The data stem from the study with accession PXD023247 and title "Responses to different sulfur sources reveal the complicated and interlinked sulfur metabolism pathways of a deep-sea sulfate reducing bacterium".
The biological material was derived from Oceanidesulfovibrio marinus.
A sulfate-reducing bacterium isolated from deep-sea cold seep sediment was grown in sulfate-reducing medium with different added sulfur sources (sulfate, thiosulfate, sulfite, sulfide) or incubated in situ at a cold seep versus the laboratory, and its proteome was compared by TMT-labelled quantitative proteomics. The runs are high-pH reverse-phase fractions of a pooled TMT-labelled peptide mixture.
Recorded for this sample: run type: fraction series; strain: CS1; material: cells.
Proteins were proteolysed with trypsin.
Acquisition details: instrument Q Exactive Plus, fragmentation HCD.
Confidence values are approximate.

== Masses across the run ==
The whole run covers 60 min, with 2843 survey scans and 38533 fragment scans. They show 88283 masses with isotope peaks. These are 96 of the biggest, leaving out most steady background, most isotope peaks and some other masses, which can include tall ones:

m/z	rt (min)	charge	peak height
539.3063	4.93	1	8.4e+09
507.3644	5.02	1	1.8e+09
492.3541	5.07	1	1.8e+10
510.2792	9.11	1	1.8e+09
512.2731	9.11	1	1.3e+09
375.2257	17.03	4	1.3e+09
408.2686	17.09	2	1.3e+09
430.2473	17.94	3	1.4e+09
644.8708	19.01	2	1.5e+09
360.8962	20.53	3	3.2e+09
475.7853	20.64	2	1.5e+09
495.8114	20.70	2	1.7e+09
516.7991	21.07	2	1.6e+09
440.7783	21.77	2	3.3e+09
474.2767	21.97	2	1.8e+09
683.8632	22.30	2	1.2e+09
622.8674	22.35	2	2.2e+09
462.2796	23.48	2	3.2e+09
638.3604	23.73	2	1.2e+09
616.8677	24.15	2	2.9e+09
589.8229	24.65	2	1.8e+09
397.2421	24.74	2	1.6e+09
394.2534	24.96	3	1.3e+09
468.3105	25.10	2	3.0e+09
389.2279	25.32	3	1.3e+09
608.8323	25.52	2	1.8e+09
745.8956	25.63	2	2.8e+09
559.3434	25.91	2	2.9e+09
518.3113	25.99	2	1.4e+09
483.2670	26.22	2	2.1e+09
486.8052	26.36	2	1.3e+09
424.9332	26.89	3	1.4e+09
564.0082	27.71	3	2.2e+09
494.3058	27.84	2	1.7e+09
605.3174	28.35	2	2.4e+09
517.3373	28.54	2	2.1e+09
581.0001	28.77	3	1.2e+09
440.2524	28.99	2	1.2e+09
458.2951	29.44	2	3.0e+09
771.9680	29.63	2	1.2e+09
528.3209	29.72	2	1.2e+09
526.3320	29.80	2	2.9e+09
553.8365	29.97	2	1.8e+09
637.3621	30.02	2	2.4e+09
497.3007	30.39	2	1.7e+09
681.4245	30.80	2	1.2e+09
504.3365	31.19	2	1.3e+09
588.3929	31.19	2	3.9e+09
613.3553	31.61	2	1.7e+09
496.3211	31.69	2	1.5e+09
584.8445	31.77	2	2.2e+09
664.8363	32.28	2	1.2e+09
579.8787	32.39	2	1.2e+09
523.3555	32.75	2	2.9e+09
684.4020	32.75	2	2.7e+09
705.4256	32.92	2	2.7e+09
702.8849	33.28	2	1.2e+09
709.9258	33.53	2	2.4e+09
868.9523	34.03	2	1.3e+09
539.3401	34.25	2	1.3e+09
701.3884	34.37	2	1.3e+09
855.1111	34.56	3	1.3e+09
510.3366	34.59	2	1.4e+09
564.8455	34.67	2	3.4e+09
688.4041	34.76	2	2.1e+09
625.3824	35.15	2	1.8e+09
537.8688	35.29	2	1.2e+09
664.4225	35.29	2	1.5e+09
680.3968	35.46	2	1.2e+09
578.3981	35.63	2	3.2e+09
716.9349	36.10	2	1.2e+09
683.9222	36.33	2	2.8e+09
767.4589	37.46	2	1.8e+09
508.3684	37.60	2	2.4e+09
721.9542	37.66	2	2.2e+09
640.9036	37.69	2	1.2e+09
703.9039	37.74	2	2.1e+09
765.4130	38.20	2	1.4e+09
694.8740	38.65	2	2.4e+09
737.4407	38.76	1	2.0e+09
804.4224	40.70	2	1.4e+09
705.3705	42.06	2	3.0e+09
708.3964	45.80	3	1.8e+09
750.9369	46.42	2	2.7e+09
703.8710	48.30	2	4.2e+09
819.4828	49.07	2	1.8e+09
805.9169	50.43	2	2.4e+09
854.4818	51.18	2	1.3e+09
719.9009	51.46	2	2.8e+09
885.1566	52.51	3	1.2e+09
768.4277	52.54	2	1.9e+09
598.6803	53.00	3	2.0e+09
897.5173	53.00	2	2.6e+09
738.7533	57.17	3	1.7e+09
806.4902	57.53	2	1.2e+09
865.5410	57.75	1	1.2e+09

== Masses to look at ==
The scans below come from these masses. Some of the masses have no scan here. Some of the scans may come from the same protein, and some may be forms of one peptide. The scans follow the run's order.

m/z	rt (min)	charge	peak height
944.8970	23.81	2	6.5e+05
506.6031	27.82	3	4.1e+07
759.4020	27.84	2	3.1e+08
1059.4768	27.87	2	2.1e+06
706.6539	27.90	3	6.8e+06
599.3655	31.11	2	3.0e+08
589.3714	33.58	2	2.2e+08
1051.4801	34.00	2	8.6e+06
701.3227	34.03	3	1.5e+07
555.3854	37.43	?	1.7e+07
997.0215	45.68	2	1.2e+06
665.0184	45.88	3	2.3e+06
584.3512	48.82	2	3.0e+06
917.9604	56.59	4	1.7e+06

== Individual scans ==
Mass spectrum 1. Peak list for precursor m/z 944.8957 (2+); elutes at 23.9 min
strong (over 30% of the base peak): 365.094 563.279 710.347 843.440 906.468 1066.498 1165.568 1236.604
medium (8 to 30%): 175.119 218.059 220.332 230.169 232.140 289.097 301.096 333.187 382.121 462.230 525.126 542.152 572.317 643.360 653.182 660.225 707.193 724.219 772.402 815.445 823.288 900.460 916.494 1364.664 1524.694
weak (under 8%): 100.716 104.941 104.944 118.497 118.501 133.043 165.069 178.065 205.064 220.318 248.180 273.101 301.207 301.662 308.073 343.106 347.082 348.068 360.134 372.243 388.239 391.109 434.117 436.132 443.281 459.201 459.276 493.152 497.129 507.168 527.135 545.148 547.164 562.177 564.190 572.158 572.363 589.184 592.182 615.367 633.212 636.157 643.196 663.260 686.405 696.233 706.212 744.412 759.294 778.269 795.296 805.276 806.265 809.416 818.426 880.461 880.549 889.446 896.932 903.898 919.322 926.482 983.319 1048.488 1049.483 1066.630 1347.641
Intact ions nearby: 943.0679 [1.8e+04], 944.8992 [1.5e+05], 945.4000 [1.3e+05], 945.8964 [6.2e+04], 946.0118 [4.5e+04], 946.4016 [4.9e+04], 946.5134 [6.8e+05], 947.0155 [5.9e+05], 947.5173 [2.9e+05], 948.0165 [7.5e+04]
Best candidate: C(cam)GM(ox)C(cam)QAVC(cam)PVFTETGR, firm
Peaks accounted for: 133.043 a1, 175.119 y1, 205.064 internal-GM(ox), 218.059 b2, 232.140 y2, 289.097 internal-C(cam)Q, 301.096 b3-CH4SO, 308.073 internal-M(ox)C(cam), 333.187 y3, 347.082 b3-H2O, 360.134 internal-C(cam)QA, 365.094 b3, 436.132 internal-M(ox)C(cam)Q, 459.201 internal-C(cam)QAV, 462.230 y4, 493.152 internal-GM(ox)C(cam)Q, 497.129 a4, 507.168 internal-M(ox)C(cam)QA, 525.126 b4, 563.279 y5, 589.184 b5-CH4SO, 636.157 b5-NH3, 653.182 b5, 660.225 b6-CH4SO, 706.212 b6-H2O, 707.193 b6-NH3, 710.347 y6, 724.219 b6, 759.294 b7-CH4SO, 795.296 a7, 805.276 b7-H2O, 806.265 b7-NH3, 809.416 y7, 823.288 b7, 889.446 y8-NH3, 906.468 y8, 919.322 b8-CH4SO, 983.319 b8, 1048.488 y9-H2O, 1049.483 y9-H2O isotope, 1066.498 y9, 1165.568 y10, 1236.604 y11, 1347.641 y12-NH3, 1364.664 y12, 1524.694 y13

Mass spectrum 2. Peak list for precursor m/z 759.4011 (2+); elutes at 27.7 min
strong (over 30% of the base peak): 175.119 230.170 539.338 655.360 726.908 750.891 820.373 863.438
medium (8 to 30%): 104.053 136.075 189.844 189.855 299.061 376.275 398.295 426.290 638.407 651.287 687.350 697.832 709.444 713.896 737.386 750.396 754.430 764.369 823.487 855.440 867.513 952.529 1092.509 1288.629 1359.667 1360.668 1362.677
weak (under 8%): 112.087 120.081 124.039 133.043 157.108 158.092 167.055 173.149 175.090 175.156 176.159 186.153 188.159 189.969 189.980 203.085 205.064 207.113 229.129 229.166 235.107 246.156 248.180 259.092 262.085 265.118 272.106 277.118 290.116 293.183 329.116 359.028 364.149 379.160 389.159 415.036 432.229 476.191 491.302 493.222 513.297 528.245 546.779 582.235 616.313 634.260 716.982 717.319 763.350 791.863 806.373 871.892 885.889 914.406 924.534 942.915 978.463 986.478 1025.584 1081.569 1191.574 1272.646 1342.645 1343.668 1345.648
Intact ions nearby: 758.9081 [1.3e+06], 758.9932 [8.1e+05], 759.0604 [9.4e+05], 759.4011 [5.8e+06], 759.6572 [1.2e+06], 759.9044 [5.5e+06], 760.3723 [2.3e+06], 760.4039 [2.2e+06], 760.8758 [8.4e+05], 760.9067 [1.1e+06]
Best candidate: (tmt)-PVNDVLGTSC(cam)AR, firm
Peaks accounted for: 112.087 immonium R-NH3, 133.043 immonium C(cam), 157.108 y1-H2O, 158.092 y1-NH3, 175.119 y1, 229.129 y2-NH3, 230.170 intact tag, 246.156 y2, 389.159 y3-NH3, 398.295 a2, 426.290 b2, 476.191 y4-NH3, 493.222 y4, 634.260 y6-NH3, 651.287 y6, 655.360 b4, 750.396 parent-H2O++, 750.891 parent-NH3++, 754.430 b5, 764.369 y7, 863.438 y8, 867.513 b6, 924.534 b7, 978.463 y9, 1025.584 b8, 1092.509 y10, 1191.574 y11, 1272.646 b10, 1343.668 b11

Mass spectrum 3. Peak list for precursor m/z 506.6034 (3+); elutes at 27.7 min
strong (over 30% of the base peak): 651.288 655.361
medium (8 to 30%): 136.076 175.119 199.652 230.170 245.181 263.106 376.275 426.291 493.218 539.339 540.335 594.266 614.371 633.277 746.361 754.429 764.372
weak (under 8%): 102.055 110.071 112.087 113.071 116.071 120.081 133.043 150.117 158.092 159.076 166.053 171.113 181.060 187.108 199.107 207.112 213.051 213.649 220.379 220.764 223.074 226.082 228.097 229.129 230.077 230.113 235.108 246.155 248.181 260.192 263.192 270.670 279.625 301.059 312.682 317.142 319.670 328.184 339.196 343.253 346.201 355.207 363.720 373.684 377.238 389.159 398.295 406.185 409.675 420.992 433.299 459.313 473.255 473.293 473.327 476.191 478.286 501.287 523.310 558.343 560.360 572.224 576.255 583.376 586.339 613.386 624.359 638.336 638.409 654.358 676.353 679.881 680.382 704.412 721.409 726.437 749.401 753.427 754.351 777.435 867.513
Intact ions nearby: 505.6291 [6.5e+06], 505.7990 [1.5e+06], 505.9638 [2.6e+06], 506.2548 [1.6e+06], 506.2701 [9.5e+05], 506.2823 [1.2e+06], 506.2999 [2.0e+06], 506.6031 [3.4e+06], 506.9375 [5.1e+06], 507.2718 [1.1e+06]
The same neutral mass as scan 2, in a different charge state and at about the same time. Recurring here: scan 2's b4, b5, b6, y1, y2, y4, y6 and y7.
Best candidate: (tmt)-PVNDVLGTSC(cam)AR, firm
Peaks accounted for: 112.087 immonium R-NH3, 133.043 immonium C(cam), 158.092 y1-NH3, 159.076 internal-GT, 171.113 internal-LG, 175.119 y1, 229.129 y2-NH3, 230.077 internal-ND, 230.170 intact tag, 246.155 y2, 317.142 y6-H2O++, 328.184 internal-DVL, 373.684 y7-H2O++, 389.159 y3-NH3, 398.295 a2, 406.185 y3, 426.291 b2, 476.191 y4-NH3, 493.218 y4, 523.310 b3-NH3, 540.335 b3, 576.255 y5-H2O, 594.266 y5, 633.277 y6-H2O, 638.336 b4-NH3, 651.288 y6, 655.361 b4, 726.437 a5, 746.361 y7-H2O, 754.429 b5, 764.372 y7, 867.513 b6

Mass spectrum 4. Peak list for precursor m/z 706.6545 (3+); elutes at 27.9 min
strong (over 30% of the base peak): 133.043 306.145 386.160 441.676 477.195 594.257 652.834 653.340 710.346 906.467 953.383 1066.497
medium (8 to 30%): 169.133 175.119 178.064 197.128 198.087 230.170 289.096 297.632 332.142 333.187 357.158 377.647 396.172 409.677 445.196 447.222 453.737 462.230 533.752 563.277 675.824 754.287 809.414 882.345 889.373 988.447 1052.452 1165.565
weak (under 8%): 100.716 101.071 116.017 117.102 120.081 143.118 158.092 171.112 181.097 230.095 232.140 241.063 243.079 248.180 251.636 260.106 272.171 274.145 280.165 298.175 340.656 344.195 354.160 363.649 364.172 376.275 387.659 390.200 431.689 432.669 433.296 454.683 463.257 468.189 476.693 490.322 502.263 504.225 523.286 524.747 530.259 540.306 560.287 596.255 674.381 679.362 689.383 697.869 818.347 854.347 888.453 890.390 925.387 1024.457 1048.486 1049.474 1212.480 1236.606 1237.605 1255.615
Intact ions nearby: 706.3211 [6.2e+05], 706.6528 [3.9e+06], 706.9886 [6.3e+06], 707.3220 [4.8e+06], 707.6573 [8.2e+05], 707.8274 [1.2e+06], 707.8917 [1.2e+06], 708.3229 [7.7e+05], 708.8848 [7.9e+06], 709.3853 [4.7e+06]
Relative to scan 1, the neutral mass is about 229.16 Da heavier. The peaks in common include that scan's y4, y5, y6, y7, y8, y9, y10 and y11. Moved by the same mass: that scan's b2 to 447.222, b3 to 594.257, b4 to 754.287, b5 to 882.345, b6 to 953.383.
Best candidate: (tmt)-C(cam)GM(ox)C(cam)QAVC(cam)PVFTETGR, firm
Peaks accounted for: 101.071 immonium Q, 120.081 immonium F, 133.043 immonium C(cam), 158.092 y1-NH3, 175.119 y1, 230.170 intact tag, 232.140 y2, 332.142 internal-TET, 333.187 y3, 344.195 internal-PVF, 357.158 internal-VC(cam)P, 390.200 b1, 447.222 b2, 453.737 y8++, 462.230 y4, 504.225 internal-C(cam)PVF, 524.747 y9-H2O++, 530.259 b3-CH4SO, 533.752 y9++, 563.277 y5, 594.257 b3, 710.346 y6, 754.287 b4, 809.414 y7, 818.347 b5-CH4SO, 854.347 a5, 882.345 b5, 888.453 y8-H2O, 906.467 y8, 925.387 a6, 953.383 b6, 988.447 b7-CH4SO, 1024.457 a7, 1048.486 y9-H2O, 1049.474 y9-NH3, 1052.452 b7, 1066.497 y9, 1165.565 y10, 1212.480 b8, 1236.606 y11, 1237.605 y11 isotope

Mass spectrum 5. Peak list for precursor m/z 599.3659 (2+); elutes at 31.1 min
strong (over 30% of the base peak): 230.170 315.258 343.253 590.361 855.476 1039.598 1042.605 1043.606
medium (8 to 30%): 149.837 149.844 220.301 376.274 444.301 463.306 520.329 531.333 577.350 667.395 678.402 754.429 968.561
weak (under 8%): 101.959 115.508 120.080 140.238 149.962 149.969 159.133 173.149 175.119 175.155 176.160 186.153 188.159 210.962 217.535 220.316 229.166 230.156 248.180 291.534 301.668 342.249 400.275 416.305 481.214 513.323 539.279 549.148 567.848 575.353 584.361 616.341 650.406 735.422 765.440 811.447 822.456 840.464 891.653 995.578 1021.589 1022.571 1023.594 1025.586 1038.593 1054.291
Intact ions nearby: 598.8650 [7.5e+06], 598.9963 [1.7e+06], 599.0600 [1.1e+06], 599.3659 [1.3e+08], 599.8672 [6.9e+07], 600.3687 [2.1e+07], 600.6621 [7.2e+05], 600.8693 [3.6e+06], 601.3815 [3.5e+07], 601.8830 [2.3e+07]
Best candidate: (tmt)-LTSFGSK(tmt), firm
Peaks accounted for: 120.080 immonium F, 230.170 intact tag, 315.258 a1, 343.253 b1, 376.274 y1, 416.305 a2, 444.301 b2, 463.306 y2, 513.323 b3-H2O, 520.329 y3, 531.333 b3, 590.361 parent-H2O++, 650.406 a4, 667.395 y4, 678.402 b4, 735.422 b5, 754.429 y5, 822.456 b6, 855.476 y6

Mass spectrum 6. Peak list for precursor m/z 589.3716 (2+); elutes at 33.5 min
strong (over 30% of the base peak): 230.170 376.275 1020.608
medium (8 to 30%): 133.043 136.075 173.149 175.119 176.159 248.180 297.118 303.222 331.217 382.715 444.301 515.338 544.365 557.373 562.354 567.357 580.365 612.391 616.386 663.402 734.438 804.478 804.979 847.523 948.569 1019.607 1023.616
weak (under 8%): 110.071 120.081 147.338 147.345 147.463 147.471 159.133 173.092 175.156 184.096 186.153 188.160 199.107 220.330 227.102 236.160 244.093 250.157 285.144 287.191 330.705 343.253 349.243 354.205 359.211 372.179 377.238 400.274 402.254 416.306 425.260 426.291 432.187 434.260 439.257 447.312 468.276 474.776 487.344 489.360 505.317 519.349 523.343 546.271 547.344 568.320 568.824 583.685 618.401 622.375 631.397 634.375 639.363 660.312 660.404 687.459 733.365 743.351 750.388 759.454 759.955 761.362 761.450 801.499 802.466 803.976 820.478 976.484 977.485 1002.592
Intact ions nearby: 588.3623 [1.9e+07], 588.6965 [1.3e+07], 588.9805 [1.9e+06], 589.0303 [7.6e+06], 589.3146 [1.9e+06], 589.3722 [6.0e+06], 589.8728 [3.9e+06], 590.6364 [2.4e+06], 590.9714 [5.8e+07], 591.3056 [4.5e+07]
Best candidate: (tmt)-FGLSPAK(tmt), firm
Peaks accounted for: 120.081 immonium F, 230.170 intact tag, 349.243 a1, 376.275 y1, 377.238 b1, 434.260 b2, 447.312 y2, 519.349 a3, 544.365 y3, 547.344 b3, 580.365 parent-H2O++, 631.397 y4, 634.375 b4, 801.499 y6, 802.466 b6

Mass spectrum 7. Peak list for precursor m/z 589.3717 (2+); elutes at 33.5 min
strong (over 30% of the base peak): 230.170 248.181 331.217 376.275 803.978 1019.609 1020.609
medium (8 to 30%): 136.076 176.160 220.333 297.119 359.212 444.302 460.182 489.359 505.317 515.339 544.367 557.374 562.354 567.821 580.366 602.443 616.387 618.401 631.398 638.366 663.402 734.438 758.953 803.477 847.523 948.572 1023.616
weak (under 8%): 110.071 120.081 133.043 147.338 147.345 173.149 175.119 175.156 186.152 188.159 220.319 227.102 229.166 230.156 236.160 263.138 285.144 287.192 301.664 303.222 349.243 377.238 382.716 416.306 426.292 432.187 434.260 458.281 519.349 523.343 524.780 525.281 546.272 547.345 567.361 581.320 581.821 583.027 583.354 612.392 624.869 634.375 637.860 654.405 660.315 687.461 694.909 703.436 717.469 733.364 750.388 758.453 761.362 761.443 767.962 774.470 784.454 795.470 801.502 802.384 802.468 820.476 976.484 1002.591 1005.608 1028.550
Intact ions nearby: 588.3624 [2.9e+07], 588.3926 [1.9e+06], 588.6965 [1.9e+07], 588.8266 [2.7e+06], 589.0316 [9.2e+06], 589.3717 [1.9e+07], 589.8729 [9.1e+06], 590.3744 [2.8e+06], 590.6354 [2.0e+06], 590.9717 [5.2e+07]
Same neutral mass and time as scan 6, whose b2, b3, b4, b6, y3, y4 and y6 recur. So this is probably the same peptide, although on its own this scan gives no match.
Best candidate: no reliable match

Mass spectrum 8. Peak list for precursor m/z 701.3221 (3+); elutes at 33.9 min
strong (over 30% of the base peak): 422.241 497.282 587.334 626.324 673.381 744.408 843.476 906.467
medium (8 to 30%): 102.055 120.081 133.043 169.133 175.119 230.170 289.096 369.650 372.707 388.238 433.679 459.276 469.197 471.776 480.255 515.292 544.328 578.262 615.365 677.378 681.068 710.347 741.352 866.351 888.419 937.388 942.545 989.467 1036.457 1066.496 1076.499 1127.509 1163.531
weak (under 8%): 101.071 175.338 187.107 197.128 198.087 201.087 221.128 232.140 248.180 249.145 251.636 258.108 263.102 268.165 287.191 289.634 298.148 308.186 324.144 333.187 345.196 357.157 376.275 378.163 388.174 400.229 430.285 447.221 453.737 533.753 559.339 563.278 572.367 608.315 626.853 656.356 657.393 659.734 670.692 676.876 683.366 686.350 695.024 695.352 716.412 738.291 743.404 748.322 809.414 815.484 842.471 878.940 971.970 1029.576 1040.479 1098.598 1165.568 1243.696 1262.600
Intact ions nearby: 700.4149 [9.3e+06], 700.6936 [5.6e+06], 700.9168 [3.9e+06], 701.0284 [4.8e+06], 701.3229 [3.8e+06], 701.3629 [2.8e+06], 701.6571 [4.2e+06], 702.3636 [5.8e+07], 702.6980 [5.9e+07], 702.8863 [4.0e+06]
Relative to scan 4, this peptide measures about 16.00 Da lighter. The peaks in common include scan 4's y5, y6, y7, y8, y8++, y9, y9++ and y10. Shifted by that mass: that scan's b3 to 578.262, b4 to 738.291, b5 to 866.351, b6 to 937.388, b7 to 1036.457.
Best candidate: (tmt)-C(cam)GMC(cam)QAVC(cam)PVFTETGR, firm
Peaks accounted for: 101.071 immonium Q, 102.055 immonium E, 120.081 immonium F, 133.043 immonium C(cam), 175.119 y1, 230.170 intact tag, 232.140 y2, 333.187 y3, 447.221 b2, 453.737 y8++, 533.753 y9++, 563.278 y5, 578.262 b3, 710.347 y6, 738.291 b4, 809.414 y7, 866.351 b5, 906.467 y8, 937.388 b6, 1036.457 b7, 1066.496 y9, 1165.568 y10

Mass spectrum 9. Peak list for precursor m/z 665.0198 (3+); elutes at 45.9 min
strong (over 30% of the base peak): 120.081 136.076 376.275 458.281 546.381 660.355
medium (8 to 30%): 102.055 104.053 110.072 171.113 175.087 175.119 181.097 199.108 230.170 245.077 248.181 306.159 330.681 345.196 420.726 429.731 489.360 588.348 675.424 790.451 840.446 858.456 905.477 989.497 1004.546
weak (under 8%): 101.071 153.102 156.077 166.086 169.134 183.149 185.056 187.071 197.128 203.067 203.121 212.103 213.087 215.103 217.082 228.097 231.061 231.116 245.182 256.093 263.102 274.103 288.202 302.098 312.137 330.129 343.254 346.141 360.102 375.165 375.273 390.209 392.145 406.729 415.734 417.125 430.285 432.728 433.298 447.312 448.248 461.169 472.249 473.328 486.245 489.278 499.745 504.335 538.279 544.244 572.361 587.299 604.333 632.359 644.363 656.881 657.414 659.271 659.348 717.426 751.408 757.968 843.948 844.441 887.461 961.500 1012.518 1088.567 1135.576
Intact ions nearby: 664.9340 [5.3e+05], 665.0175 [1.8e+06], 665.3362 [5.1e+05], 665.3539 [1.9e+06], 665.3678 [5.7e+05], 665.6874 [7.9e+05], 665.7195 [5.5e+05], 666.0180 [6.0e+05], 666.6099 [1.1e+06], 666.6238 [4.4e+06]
Best candidate: (tmt)-DIW(ox)PTMVDDEGLK(tmt), firm
Peaks accounted for: 102.055 immonium E, 104.053 immonium M, 171.113 internal-GL, 181.097 internal-PT-H2O, 187.071 internal-EG, 199.108 internal-PT, 203.067 internal-DD-CO, 203.121 internal-MV-CO, 215.103 internal-VD, 217.082 internal-DE-CO, 230.170 intact tag, 231.061 internal-DD, 231.116 internal-MV, 245.077 internal-DE, 245.182 y2++, 302.098 internal-DEG, 330.129 internal-VDD, 345.196 b1, 346.141 internal-MVD, 360.102 internal-DDE, 376.275 y1, 417.125 internal-DDEG, 430.285 a2, 458.281 b2, 461.169 internal-MVDD, 489.360 y2, 544.244 internal-PTMVD, 546.381 y3, 632.359 a3, 657.414 y4-H2O, 659.271 internal-PTMVDD, 660.355 b3, 675.424 y4, 790.451 y5, 840.446 b5-H2O, 858.456 b5, 887.461 y6-H2O, 905.477 y6, 961.500 a6, 989.497 b6, 1004.546 y7, 1088.567 b7, 1135.576 y8

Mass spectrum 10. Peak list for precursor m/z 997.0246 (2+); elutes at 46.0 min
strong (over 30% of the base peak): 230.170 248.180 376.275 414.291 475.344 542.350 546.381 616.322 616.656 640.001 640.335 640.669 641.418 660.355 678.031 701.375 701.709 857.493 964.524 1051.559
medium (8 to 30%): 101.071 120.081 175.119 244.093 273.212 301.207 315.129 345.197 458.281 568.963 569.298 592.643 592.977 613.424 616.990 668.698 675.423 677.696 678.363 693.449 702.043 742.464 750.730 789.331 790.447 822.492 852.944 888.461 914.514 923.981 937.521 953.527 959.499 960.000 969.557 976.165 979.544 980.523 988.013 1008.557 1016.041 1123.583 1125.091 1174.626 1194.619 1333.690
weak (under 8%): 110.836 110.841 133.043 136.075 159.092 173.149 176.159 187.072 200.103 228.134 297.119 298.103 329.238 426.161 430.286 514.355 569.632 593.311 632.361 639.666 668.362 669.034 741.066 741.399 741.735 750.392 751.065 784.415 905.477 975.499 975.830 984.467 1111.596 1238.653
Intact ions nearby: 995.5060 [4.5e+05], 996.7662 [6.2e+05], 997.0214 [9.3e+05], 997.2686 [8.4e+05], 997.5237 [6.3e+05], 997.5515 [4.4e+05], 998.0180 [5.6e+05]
The same neutral mass as scan 9, at another charge and at about the same time. A modification may sit on another residue here, which would move the fragments between the two sites. The peaks in common include that scan's b1, b2, y1, y3, y4, y5 and y6.
Best candidate: (tmt)-DIWPTM(ox)VDDEGLK(tmt), tentative; (tmt)-DIW(ox)PTMVDDEGLK(tmt), speculative
The site of the modification is ambiguous.
Peaks accounted for under the best match: 159.092 immonium W, 230.170 intact tag, 345.197 b1, 376.275 y1, 430.286 a2, 458.281 b2, 546.381 y3, 675.423 y4, 790.447 y5, 905.477 y6, 988.013 parent-H2O++

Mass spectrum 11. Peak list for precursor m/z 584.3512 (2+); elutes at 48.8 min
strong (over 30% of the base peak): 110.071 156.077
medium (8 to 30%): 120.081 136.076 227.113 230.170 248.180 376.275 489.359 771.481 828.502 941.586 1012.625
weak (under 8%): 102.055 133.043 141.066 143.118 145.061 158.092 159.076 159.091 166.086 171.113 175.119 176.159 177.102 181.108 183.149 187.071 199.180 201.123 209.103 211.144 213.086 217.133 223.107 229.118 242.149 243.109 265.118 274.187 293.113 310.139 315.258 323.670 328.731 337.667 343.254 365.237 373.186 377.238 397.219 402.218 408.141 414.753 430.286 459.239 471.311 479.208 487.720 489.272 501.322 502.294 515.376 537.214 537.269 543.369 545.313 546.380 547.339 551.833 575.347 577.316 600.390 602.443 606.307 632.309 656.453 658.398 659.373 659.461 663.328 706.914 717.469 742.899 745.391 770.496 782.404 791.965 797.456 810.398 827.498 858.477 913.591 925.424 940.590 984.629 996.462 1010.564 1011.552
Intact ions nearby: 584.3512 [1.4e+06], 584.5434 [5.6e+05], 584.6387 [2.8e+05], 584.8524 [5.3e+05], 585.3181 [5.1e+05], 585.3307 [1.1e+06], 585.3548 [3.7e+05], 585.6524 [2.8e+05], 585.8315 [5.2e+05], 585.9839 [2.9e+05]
Best candidate: (tmt)-ISLLDGLAH, firm
Peaks accounted for: 110.071 immonium H, 143.118 internal-GL-CO, 156.077 y1, 171.113 internal-GL, 201.123 internal-SL, 209.103 y2-H2O, 227.113 y2, 229.118 internal-LD, 230.170 intact tag, 242.149 internal-GLA, 315.258 a1, 343.254 b1, 397.219 y4, 430.286 b2, 515.376 a3, 543.369 b3, 575.347 parent-H2O++, 656.453 b4, 771.481 b5, 828.502 b6, 913.591 a7, 941.586 b7, 984.629 a8, 1012.625 b8

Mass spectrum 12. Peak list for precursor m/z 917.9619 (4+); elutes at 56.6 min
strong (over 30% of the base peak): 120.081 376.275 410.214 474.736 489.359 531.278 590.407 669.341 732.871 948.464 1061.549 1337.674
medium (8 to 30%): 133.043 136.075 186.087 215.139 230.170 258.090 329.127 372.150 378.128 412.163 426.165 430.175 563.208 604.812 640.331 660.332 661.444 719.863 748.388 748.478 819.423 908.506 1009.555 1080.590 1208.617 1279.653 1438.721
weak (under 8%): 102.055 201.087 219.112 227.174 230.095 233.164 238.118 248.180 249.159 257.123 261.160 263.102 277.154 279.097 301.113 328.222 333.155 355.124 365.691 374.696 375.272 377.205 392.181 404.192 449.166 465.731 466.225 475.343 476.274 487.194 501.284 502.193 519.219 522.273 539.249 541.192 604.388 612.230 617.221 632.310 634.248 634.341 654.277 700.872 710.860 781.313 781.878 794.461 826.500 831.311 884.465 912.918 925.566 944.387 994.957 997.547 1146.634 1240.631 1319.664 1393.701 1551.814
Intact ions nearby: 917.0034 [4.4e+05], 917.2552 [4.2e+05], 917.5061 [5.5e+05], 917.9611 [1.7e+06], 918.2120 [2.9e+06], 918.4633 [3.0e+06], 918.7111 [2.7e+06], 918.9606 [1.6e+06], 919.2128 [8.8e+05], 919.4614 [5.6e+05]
Best candidate: (tmt)-M(ox)VGTNAELFANADFDYIITPC(cam)ATC(cam)SATLK(tmt), firm
Peaks accounted for: 102.055 immonium E, 120.081 immonium F, 133.043 immonium C(cam), 136.075 immonium Y, 186.087 internal-NA, 201.087 internal-AE, 215.139 internal-IT, 219.112 internal-FA, 227.174 internal-II, 230.095 internal-PC(cam)-CO, 230.170 intact tag, 233.164 internal-LF-CO, 249.159 internal-YI-CO, 257.123 internal-ANA, 258.090 internal-PC(cam), 261.160 internal-LF, 263.102 internal-DF, 277.154 internal-YI, 279.097 internal-DY, 301.113 internal-NAD, 328.222 internal-IIT, 329.127 internal-PC(cam)A, 333.155 internal-FAN, 372.150 internal-ANAD, 376.275 y1, 377.205 b1, 378.128 internal-DFD, 392.181 internal-DYI, 404.192 internal-FANA, 426.165 internal-FDY, 430.175 internal-TPC(cam)A, 449.166 internal-ADFD, 476.274 b2, 489.359 y2, 539.249 internal-FDYI, 541.192 internal-DFDY, 590.407 y3, 634.341 b4, 660.332 y10-H2O++, 661.444 y4, 669.341 y10++, 710.860 y11-H2O++, 719.863 y11++, 748.388 b5, 748.478 y5, 819.423 b6, 884.465 b7-CH4SO, 908.506 y6, 948.464 b7, 997.547 b8-CH4SO, 1009.555 y7, 1061.549 b8, 1080.590 y8, 1208.617 b9, 1240.631 y9, 1279.653 b10, 1319.664 y10-H2O, 1337.674 y10, 1393.701 b11, 1438.721 y11, 1551.814 y12

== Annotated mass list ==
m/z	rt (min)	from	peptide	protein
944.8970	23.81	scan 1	C(cam)GM(ox)C(cam)QAVC(cam)PVFTETGR	Glycolate oxidase iron-sulfur subunit (A0A6P1ZFR7)
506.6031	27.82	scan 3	(tmt)-PVNDVLGTSC(cam)AR	Glycolate oxidase iron-sulfur subunit (A0A6P1ZFR7)
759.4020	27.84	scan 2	(tmt)-PVNDVLGTSC(cam)AR	Glycolate oxidase iron-sulfur subunit (A0A6P1ZFR7)
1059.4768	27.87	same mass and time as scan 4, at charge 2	(tmt)-C(cam)GM(ox)C(cam)QAVC(cam)PVFTETGR	Glycolate oxidase iron-sulfur subunit (A0A6P1ZFR7)
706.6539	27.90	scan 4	(tmt)-C(cam)GM(ox)C(cam)QAVC(cam)PVFTETGR	Glycolate oxidase iron-sulfur subunit (A0A6P1ZFR7)
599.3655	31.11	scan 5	(tmt)-LTSFGSK(tmt)	Glycolate oxidase iron-sulfur subunit (A0A6P1ZFR7)
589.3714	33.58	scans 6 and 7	(tmt)-FGLSPAK(tmt)	Glycolate oxidase iron-sulfur subunit (A0A6P1ZFR7)
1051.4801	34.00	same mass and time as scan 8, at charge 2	(tmt)-C(cam)GMC(cam)QAVC(cam)PVFTETGR	Glycolate oxidase iron-sulfur subunit (A0A6P1ZFR7)
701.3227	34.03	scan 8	(tmt)-C(cam)GMC(cam)QAVC(cam)PVFTETGR	Glycolate oxidase iron-sulfur subunit (A0A6P1ZFR7)
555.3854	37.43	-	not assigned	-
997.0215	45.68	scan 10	(tmt)-DIWPTM(ox)VDDEGLK(tmt) (site uncertain)	Glycolate oxidase iron-sulfur subunit (A0A6P1ZFR7)
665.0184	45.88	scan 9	(tmt)-DIW(ox)PTMVDDEGLK(tmt)	Glycolate oxidase iron-sulfur subunit (A0A6P1ZFR7)
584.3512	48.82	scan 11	(tmt)-ISLLDGLAH	Glycolate oxidase iron-sulfur subunit (A0A6P1ZFR7)
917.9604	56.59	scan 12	(tmt)-M(ox)VGTNAELFANADFDYIITPC(cam)ATC(cam)SATLK(tmt)	Glycolate oxidase iron-sulfur subunit (A0A6P1ZFR7)

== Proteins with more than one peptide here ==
- Scans 1, 2, 3, 4, 5, 6, 8, 9, 10, 11 and 12: 7 peptides of Glycolate oxidase iron-sulfur subunit (DQK91_10495, A0A6P1ZFR7). These scans cover residues 24-39, 48-56, 103-109, 126-132, 140-151 and 243-284 of its 427 residues.